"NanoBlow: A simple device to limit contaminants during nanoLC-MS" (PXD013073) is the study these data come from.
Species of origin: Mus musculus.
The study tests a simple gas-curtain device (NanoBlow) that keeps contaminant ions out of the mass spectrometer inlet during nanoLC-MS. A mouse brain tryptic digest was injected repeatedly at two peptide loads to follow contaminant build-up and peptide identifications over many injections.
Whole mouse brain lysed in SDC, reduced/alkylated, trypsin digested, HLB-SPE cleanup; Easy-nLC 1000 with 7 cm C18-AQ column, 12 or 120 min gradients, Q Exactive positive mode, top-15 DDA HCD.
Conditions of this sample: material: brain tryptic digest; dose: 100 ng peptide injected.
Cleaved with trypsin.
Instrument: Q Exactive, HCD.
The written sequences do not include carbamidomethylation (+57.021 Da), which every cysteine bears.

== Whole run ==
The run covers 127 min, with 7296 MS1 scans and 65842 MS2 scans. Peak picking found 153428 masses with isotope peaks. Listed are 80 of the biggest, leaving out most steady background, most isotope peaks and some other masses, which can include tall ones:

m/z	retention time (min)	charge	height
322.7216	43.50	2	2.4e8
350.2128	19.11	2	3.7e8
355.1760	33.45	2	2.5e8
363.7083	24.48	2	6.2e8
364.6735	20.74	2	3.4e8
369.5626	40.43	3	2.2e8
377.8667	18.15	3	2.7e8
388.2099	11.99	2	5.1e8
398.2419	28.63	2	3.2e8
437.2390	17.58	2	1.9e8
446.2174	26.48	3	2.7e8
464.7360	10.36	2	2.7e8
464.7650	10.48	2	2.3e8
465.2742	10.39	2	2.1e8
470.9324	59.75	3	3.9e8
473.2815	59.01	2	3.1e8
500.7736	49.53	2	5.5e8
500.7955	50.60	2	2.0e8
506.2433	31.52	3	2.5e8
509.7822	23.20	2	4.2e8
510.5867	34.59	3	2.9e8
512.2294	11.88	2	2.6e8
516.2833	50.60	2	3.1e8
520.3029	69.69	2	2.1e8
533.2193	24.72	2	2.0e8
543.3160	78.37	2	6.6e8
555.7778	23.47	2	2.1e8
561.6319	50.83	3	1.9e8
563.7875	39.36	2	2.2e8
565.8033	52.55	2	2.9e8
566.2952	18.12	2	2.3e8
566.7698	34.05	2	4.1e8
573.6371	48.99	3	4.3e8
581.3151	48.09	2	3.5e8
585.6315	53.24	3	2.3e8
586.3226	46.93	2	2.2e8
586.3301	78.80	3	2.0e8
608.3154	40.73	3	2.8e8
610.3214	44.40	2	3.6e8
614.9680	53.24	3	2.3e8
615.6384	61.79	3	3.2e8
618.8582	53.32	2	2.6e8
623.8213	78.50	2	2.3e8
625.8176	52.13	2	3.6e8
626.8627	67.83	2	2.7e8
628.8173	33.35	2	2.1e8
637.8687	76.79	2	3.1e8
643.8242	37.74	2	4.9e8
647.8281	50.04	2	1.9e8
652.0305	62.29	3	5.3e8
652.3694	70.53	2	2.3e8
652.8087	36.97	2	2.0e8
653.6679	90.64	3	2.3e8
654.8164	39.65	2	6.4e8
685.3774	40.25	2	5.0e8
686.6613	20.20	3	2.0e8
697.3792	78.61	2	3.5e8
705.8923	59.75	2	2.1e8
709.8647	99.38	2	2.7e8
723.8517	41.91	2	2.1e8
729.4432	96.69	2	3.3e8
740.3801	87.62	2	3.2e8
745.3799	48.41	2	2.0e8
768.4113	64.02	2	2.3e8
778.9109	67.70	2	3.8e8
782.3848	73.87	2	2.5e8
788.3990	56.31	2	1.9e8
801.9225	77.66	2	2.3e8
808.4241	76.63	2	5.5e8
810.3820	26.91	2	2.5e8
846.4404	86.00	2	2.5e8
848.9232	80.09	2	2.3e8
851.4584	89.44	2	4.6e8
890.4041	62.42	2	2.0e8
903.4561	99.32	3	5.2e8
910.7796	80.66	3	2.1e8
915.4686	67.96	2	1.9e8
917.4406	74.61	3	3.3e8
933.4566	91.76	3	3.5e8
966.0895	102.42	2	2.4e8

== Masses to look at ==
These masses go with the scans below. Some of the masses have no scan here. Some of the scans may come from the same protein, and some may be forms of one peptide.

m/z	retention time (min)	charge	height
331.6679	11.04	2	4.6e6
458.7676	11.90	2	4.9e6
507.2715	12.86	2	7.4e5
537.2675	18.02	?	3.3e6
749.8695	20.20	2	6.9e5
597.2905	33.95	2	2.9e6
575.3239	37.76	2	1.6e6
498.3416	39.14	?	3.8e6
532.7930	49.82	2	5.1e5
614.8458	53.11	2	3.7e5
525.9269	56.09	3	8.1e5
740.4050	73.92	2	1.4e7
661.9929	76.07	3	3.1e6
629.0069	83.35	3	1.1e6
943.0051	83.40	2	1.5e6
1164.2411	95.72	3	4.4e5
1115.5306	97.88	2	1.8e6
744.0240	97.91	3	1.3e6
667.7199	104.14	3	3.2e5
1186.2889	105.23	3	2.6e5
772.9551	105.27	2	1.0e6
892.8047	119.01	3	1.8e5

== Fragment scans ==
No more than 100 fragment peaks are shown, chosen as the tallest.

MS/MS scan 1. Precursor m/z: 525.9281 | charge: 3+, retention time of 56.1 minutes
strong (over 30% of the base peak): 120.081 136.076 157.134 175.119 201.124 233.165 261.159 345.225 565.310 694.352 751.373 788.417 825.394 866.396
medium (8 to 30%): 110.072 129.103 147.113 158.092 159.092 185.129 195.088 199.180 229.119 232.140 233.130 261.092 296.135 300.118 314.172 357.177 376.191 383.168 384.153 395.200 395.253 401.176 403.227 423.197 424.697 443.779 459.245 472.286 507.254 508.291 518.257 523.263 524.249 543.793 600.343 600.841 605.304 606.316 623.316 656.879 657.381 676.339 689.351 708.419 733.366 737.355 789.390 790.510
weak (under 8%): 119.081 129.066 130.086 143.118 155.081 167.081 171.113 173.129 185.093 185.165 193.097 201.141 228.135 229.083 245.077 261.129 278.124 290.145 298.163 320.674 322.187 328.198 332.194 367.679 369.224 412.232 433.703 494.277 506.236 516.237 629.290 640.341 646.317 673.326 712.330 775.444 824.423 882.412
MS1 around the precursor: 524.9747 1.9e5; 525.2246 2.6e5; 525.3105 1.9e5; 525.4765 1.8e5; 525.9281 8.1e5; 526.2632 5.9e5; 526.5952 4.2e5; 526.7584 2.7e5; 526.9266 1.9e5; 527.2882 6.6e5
Peptide candidates:
- DLGHTVQMEGYLGR - 99%
Fragment matches:
ion	m/z
y1	175.119
y2	232.140
y3	345.225
y4	508.291
y5	565.310
y6	694.352
y7	825.394
b2	229.119
b4	423.197
b5	524.249
b6	623.316
b7	751.373
b7^2	376.191
b8	882.412
b9^2	506.236
y1-17	158.092
y3-17	328.198
y6-18	676.339
b6-18	605.304
b7-18	733.366
b7-17^2	367.679
a2	201.124
int. GHT-18	278.124
int. GHT	296.135
immonium H	110.072
immonium Y	136.076

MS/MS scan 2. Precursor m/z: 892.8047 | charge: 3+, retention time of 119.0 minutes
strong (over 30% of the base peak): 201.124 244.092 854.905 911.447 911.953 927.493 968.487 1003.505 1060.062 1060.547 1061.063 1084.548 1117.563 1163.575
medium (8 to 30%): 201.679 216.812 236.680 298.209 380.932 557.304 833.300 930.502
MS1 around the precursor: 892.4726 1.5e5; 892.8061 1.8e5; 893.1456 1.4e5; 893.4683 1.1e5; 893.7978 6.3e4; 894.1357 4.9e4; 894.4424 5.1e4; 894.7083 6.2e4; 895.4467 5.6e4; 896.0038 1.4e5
Peptide candidates: unknown

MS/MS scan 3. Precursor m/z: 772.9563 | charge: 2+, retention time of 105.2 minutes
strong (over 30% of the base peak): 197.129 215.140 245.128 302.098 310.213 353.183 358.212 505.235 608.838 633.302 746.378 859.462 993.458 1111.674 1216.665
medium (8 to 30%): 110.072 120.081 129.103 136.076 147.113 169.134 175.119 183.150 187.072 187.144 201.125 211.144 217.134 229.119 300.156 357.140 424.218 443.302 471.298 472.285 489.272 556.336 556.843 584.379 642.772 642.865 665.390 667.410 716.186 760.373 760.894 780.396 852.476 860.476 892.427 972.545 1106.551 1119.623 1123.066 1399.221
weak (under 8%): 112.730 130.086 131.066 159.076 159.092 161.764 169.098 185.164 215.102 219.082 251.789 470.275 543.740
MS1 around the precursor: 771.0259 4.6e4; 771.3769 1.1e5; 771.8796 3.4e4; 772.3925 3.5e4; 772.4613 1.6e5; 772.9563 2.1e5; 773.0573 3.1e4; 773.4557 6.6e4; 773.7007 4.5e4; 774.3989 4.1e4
Peptide candidates: unknown

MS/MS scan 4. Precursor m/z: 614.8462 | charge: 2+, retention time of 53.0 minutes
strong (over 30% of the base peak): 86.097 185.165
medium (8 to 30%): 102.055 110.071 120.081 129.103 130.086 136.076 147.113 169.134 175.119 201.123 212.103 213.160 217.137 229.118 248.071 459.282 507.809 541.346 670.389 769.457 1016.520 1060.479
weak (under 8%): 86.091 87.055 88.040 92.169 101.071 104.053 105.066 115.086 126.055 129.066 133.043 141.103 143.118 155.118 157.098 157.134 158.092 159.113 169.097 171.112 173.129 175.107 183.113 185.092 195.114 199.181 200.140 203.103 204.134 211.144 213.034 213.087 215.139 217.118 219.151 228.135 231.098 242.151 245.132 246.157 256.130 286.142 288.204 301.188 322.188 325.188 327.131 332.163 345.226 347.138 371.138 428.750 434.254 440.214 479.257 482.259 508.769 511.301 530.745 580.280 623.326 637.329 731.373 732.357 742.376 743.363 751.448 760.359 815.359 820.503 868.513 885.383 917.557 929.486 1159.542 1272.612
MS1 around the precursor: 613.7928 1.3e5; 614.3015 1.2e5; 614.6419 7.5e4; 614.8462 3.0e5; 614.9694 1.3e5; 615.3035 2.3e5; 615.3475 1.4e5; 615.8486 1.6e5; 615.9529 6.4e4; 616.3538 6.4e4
Peptide candidates:
- LVSCVEPVGLR - 99%
Fragment matches:
ion	m/z
y1	175.119
y2	288.204
y3	345.226
y5	541.346
y6	670.389
y7	769.457
y8	929.486
y9	1016.520
y9^2	508.769
b2	213.160
y1-17	158.092
y7-18	751.448
a2	185.165
int. VSC	347.138
immonium L/I	86.097
immonium E	102.055
immonium C(cam)	133.043

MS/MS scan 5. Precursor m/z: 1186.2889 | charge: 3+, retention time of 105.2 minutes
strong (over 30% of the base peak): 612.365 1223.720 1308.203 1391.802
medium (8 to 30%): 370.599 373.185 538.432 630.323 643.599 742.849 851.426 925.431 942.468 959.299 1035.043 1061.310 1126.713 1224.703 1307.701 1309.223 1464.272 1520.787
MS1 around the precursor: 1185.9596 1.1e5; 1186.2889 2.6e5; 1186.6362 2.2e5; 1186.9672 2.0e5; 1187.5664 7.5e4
Peptide candidates:
- ASNPFLPSGAPPTGPSVTN(deam)PFQPAPPATLTLNQLR - 35%
- ASNPFLPSGAPPTGPSVTNPFQ(deam)PAPPATLTLNQLR - 15%
Fragment matches, taking the likeliest candidate:
ion	m/z
y11	1223.720
y11^2	612.365
y13	1391.802
y25^2	1308.203
y29^2	1464.272
y30^2	1520.787
b6	630.323
b10	942.468
b10-17	925.431
int. PFQ	373.185

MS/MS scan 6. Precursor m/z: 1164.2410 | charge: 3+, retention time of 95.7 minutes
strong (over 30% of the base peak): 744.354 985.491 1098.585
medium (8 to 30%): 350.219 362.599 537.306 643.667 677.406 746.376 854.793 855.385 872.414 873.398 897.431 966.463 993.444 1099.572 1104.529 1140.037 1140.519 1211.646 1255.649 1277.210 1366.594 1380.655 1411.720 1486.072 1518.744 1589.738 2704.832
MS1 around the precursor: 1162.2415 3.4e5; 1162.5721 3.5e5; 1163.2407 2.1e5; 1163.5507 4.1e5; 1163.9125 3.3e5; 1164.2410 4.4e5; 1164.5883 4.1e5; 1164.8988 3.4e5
Peptide candidates:
- VLHPPPDQENVQYADLDFEAILLQPSNSPDK at M+1 - 55%
- VLHPPPDQEN(deam)VQYADLDFEAILLQPSNSPDK - 15%
- VLHPPPDQ(deam)ENVQYADLDFEAILLQPSNSPDK - 10%
- VLHPPPDQENVQ(deam)YADLDFEAILLQPSNSPDK - 10%
Fragment matches, taking the likeliest candidate:
ion	m/z
y7	744.354
y8	872.414
y9	985.491
y10	1098.585
b3	350.219
b17^2	966.463
b19^2	1104.529
b20^2	1140.037
y8-17	855.385

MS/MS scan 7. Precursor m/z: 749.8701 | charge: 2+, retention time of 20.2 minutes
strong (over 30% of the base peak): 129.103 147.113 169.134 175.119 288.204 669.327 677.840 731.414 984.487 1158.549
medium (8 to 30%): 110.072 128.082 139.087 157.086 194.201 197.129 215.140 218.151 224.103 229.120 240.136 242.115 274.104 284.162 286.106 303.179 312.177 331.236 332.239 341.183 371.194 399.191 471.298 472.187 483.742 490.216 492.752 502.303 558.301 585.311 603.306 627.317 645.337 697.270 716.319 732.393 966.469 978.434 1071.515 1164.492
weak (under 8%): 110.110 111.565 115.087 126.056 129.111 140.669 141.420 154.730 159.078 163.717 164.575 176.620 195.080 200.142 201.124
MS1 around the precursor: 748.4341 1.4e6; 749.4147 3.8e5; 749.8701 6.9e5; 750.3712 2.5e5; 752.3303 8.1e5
Peptide candidates:
- GSPVSSPQNSPGTQR - 99%
Fragment matches:
ion	m/z
y1	175.119
y2	303.179
y5	558.301
y6	645.337
y9	984.487
y9^2	492.752
y10	1071.515
y11	1158.549
y13^2	677.840
b3	242.115
b4	341.183
y6-18	627.317
y9-18	966.469
y9-18^2	483.742
y13-17^2	669.327
b3-18	224.103
int. SPV	284.162
int. SPVS	371.194

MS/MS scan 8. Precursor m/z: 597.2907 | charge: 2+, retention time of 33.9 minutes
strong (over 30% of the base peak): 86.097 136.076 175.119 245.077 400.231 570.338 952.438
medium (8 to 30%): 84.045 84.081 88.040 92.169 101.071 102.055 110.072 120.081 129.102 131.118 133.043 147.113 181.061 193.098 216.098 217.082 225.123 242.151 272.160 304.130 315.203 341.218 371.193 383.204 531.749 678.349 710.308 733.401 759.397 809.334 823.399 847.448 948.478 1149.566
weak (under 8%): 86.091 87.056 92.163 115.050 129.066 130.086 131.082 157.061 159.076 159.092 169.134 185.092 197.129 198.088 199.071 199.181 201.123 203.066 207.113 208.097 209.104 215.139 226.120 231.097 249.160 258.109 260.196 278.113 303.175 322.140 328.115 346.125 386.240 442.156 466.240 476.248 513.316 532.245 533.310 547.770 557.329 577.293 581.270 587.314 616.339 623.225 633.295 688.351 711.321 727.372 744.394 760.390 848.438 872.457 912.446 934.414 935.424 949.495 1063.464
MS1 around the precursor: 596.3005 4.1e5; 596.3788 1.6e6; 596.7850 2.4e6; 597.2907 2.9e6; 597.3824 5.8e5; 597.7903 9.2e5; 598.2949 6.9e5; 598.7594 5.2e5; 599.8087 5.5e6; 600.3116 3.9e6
Peptide candidates:
- LQELEDQYR - 90%
Fragment matches:
ion	m/z
y1	175.119
y3	466.240
y4	581.270
y5	710.308
y6	823.399
y7	952.438
b2	242.151
b3	371.193
y8-17	1063.464
y8-18^2	531.749
y8-17^2	532.245
b2-17	225.123
b6-17	711.321
immonium E-18	84.045
immonium L/I	86.097
immonium D	88.040
immonium Q	101.071
immonium E	102.055
immonium Y	136.076
Probable second peptide in the scan: DETNYGIPQR (2+, m/z 596.78): b2 245.077, y2 303.175, b3 346.125, y3 400.231, y4 513.316, y5 570.338, y6 733.401, y7 847.448

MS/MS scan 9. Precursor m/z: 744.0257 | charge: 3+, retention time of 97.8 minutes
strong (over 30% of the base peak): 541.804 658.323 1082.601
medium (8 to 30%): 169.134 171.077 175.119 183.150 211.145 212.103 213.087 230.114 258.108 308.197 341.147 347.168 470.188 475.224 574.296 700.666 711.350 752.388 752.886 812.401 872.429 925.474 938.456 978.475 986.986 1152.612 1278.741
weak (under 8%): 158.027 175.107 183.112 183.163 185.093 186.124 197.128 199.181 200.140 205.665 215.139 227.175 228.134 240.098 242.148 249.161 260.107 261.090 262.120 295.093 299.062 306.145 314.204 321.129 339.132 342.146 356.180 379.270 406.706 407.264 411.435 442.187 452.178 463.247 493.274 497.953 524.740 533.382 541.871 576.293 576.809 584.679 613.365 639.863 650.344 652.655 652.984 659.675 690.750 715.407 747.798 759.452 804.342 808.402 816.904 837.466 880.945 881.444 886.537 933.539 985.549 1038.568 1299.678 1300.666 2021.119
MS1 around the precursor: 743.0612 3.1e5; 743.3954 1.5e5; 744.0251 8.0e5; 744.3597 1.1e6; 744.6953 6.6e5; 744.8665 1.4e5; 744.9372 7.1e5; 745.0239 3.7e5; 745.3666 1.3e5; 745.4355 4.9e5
Peptide candidates:
- (ac)-AGSPDQEGFFNLLTHVQGDR - 99%
Fragment matches:
ion	m/z
y1	175.119
y3	347.168
y4	475.224
y5	574.296
y6	711.350
y6^2	356.180
y7	812.401
y7^2	406.706
y8	925.474
y8^2	463.247
y9	1038.568
y10	1152.612
y10^2	576.809
y11	1299.678
y11^2	650.344
y13^2	752.388
y14^2	816.904
y15^2	880.945
y16^2	938.456
y17^2	986.986
y17^3	658.323
b2	171.077
b3	258.108
b5	470.188
y14-17^2	808.402
y15-17^2	872.429
y17-17^2	978.475
b3-18	240.098
b5-18	452.178
a3	230.114
int. PDQ	341.147
y13^2 iso1	752.886
y15^2 iso1	881.444

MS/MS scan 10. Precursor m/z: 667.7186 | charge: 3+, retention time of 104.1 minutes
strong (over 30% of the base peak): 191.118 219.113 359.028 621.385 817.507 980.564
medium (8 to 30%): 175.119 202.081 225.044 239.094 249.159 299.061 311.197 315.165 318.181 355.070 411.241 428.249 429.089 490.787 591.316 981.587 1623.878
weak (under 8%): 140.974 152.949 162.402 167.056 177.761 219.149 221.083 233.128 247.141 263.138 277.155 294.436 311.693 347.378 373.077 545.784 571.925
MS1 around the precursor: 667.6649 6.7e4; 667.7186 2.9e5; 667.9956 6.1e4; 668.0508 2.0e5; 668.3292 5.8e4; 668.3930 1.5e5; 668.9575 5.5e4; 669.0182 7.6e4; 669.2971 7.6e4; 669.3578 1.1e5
Peptide candidates:
- AFVYLSNLLYPVPLVHR - 90%
Fragment matches:
ion	m/z
y1	175.119
y3	411.241
y5	621.385
y5^2	311.197
y7	817.507
y8	980.564
y8^2	490.787
b2	219.113
b3	318.181
a2	191.118
int. SN	202.081
int. YL-28	249.159
int. VY	263.138
int. YL	277.155
int. LSN	315.165
int. LSNL	428.249

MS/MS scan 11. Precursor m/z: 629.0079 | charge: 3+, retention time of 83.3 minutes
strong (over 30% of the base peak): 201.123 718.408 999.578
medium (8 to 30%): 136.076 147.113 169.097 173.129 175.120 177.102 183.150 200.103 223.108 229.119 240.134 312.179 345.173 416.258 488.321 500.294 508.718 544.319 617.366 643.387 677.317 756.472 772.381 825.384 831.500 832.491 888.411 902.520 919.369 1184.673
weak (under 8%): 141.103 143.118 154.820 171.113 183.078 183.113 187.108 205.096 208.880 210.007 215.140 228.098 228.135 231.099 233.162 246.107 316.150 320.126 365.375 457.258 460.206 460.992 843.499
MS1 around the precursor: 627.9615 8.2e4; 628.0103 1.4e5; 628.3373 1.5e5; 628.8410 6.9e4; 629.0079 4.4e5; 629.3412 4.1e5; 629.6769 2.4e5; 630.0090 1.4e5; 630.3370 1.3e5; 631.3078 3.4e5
Peptide candidates:
- DISSAVQANPALTELSLR - 99%
Fragment matches:
ion	m/z
y1	175.120
y4	488.321
y5	617.366
y6	718.408
y7	831.500
y7^2	416.258
y8	902.520
y9	999.578
y9^2	500.294
y11	1184.673
b2	229.119
b3	316.150
b8	772.381
a2	201.123
int. PA-28	141.103
int. AV-28	143.118
int. PA	169.097
int. AV	171.113
int. QA	200.103
int. LT	215.140
int. SSA-18	228.098
int. VQ	228.135
int. TE	231.099
int. SSA	246.107

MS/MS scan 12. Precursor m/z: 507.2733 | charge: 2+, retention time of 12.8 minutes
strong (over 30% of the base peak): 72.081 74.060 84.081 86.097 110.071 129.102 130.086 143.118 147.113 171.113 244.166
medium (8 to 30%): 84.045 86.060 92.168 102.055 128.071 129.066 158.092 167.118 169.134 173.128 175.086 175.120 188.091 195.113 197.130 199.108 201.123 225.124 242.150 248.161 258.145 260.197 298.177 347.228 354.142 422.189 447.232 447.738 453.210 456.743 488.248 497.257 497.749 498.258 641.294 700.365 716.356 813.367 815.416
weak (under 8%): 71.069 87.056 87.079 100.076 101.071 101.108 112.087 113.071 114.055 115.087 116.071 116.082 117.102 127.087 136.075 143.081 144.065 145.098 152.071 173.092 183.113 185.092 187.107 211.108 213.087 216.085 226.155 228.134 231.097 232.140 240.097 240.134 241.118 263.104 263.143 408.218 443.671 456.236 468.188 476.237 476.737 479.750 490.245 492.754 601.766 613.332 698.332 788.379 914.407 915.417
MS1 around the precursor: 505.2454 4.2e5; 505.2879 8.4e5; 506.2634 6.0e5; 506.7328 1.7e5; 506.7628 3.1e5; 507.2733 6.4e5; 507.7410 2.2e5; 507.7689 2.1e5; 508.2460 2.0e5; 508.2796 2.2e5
Peptide candidates:
- TPVSEH(ox)VTK - 45%
Fragment matches:
ion	m/z
y1	147.113
y2	248.161
y3	347.228
y6	716.356
y7	815.416
y7^2	408.218
y8^2	456.743
b2	199.108
b3	298.177
y1-18	129.102
y1-17	130.086
y8-18^2	447.738
a1	74.060
a2	171.113
precursor-18^2	498.258
immonium V	72.081
immonium E-18	84.045
immonium K-17	84.081
immonium K	101.108
immonium E	102.055
immonium H	110.071

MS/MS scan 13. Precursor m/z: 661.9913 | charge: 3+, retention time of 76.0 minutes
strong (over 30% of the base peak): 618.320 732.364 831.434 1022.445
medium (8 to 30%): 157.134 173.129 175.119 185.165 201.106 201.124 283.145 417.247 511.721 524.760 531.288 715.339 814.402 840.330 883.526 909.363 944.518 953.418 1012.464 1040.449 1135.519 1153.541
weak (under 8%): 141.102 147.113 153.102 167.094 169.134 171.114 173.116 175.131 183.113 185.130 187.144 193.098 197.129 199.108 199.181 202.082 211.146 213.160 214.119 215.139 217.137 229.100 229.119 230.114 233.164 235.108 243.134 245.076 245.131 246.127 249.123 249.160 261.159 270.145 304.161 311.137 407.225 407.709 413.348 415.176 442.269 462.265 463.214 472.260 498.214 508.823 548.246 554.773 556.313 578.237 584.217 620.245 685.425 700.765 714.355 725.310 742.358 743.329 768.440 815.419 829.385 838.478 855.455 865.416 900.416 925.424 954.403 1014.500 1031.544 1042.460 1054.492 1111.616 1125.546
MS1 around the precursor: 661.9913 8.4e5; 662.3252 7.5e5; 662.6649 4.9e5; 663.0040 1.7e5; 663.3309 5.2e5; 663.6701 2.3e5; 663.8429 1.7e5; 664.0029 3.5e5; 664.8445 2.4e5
Peptide candidates:
- GYGHYFDLSLVNSNLER - 99%
Fragment matches:
ion	m/z
y1	175.119
y2	304.161
y3	417.247
y4	531.288
y5	618.320
y6	732.364
y7	831.434
y8	944.518
y9	1031.544
b4	415.176
b5	578.237
b6	725.310
b7	840.330
b8	953.418
b9	1040.449
b10	1153.541
y6-18	714.355
y6-17	715.339
y7-17	814.402
y7-17^2	407.709
b9-18	1022.445
b9-18^2	511.721
b10-18	1135.519
a2	193.098
a8	925.424
a10	1125.546
int. LS-28	173.129
int. LS-18	183.113
int. LV-28	185.165
int. LS	201.124
int. NS	202.082
int. LV	213.160
int. VN	214.119
int. LE-28	215.139
int. DL	229.119
int. LE	243.134
int. YF-28	283.145
int. YF	311.137

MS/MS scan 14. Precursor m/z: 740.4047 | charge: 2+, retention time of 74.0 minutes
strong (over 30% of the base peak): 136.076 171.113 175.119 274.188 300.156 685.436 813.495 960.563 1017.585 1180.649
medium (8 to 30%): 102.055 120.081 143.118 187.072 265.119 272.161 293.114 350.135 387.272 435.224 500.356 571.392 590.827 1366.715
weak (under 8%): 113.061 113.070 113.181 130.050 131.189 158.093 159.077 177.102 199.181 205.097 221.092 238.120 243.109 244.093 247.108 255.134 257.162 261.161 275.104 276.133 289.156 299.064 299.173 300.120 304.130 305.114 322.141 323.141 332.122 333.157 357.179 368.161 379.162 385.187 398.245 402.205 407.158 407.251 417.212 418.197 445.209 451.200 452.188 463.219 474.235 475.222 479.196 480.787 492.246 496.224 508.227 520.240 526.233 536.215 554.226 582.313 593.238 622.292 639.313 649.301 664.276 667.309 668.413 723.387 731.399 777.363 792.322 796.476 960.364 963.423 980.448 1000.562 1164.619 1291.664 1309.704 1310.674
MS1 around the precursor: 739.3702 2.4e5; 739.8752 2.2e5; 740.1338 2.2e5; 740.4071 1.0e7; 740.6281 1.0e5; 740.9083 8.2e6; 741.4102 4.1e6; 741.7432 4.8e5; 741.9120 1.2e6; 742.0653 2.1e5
Peptide candidates:
- LGEYGFQNAILVR - 50%
- LGEYGFQNALIVR - 50%
Fragment matches, taking the likeliest candidate:
ion	m/z
y1	175.119
y2	274.188
y3	387.272
y4	500.356
y5	571.392
y6	685.436
y7	813.495
y7^2	407.251
y8	960.563
y8^2	480.787
y9	1017.585
y10	1180.649
y10^2	590.827
y12	1366.715
b2	171.113
b3	300.156
b4	463.219
b5	520.240
b6	667.309
b9	980.448
y1-17	158.093
y2-17	257.162
y6-17	668.413
y7-17	796.476
y9-17	1000.562
y10-17^2	582.313
b4-18	445.209
b6-18	649.301
b7-18	777.363
b9-17	963.423
a2	143.118
a3	272.161
a4	435.224
a5	492.246
a6	639.313
precursor-18^2	731.399
int. GE-28	159.077
int. GF-28	177.102
int. GE	187.072
int. GF	205.097
int. YG	221.092
int. QN	243.109
int. EY-28	265.119
int. EY-18	275.104
int. FQ	276.133
int. EY	293.114
int. NAI	299.173
int. GEY-18	332.122
int. GFQ	333.157
int. GEY	350.135
int. YGF	368.161
int. GEYG	407.158
immonium E	102.055
immonium F	120.081
immonium Y	136.076

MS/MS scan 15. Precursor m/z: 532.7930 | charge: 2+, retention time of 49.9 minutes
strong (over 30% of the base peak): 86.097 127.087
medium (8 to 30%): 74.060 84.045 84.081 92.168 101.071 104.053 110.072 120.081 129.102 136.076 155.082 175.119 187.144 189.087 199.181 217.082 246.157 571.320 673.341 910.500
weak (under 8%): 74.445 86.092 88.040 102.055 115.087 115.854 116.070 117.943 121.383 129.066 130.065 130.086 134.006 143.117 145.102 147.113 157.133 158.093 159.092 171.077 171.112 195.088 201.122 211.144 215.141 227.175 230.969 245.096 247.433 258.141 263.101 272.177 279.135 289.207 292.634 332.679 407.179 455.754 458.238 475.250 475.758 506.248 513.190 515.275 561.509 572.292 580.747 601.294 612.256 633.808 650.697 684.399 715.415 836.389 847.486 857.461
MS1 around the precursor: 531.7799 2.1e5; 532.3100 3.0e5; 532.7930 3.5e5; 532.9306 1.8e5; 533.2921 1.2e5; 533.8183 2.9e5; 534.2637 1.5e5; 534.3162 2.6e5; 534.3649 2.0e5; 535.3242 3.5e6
Peptide candidates:
- GPPELLPDAR - 99%
Fragment matches:
ion	m/z
y1	175.119
y2	246.157
y4	458.238
y5	571.320
y6	684.399
y8	910.500
y8^2	455.754
b2	155.082
y1-17	158.093
a2	127.087
immonium E-18	84.045
immonium L/I	86.097
immonium D	88.040
immonium E	102.055

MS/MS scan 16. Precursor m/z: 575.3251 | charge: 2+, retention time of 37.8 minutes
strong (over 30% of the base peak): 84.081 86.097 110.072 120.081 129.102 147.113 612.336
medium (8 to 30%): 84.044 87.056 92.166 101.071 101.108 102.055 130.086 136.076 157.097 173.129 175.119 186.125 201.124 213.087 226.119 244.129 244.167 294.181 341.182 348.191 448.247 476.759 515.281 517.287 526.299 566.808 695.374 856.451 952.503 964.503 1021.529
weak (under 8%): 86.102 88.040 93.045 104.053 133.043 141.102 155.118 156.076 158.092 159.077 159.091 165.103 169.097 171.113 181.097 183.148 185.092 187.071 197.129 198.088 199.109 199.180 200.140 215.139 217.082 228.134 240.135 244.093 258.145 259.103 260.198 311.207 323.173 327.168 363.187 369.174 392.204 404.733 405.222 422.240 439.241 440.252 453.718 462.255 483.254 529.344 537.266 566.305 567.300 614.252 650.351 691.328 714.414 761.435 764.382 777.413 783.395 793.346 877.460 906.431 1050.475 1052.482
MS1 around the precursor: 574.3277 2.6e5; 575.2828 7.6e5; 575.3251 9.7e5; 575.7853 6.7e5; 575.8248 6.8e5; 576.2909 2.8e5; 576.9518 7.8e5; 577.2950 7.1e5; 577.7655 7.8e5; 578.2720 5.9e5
Peptide candidates:
- KGSLNINEFK - 90%
Fragment matches:
ion	m/z
y1	147.113
y2	294.181
y4	537.266
y5	650.351
y6	764.382
y7^2	439.241
y8	964.503
y9	1021.529
b2	186.125
b8	856.451
y1-18	129.102
y1-17	130.086
b2-17	169.097
b5-17	483.254
a1	101.108
precursor-18^2	566.305
precursor-17^2	566.808
int. GSL-18	240.135
int. GSL	258.145
immonium E-18	84.044
immonium K-17	84.081
immonium L/I	86.097
immonium N	87.056
immonium E	102.055
immonium F	120.081

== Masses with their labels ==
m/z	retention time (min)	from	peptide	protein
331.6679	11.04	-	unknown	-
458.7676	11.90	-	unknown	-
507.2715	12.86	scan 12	TPVSEH(ox)VTK (only a guess)	Alb, if the peptide is right
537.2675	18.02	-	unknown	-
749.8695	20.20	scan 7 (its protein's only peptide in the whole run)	GSPVSSPQNSPGTQR	Hecw2 (rests on one peptide)
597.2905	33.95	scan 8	LQELEDQYR	Kif1a
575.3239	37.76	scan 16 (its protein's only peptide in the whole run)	KGSLNINEFK	S100a13 (rests on one peptide)
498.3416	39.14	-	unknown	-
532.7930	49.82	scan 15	GPPELLPDAR	Arhgef33
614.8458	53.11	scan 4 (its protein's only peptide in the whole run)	LVSCVEPVGLR	Ppp6r2 (rests on one peptide)
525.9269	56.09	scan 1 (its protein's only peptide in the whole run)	DLGHTVQMEGYLGR	Sptb (rests on one peptide)
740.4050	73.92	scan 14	LGEYGFQNAILVR (I or L uncertain)	Alb
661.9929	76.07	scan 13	GYGHYFDLSLVNSNLER	Mpp2
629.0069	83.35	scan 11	DISSAVQANPALTELSLR	Rnh1
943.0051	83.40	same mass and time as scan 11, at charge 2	DISSAVQANPALTELSLR	Rnh1
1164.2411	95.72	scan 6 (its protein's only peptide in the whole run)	VLHPPPDQENVQYADLDFEAILLQPSNSPDK at M+1 (modification uncertain)	Apeh (rests on one peptide)
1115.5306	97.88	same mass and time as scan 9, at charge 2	(ac)-AGSPDQEGFFNLLTHVQGDR	Pcp2
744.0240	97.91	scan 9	(ac)-AGSPDQEGFFNLLTHVQGDR	Pcp2
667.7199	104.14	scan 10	AFVYLSNLLYPVPLVHR	Kif1a
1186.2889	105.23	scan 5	ASNPFLPSGAPPTGPSVTN(deam)PFQPAPPATLTLNQLR (only a guess)	Epn1, if the peptide is right
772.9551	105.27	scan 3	unknown	-
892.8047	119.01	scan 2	unknown	-

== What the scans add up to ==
- Scans 8 and 10: 2 peptides of Kinesin-like protein KIF1A (Kif1a, P33173). These scans cover residues 642-650 and 853-869 of its 1695 residues.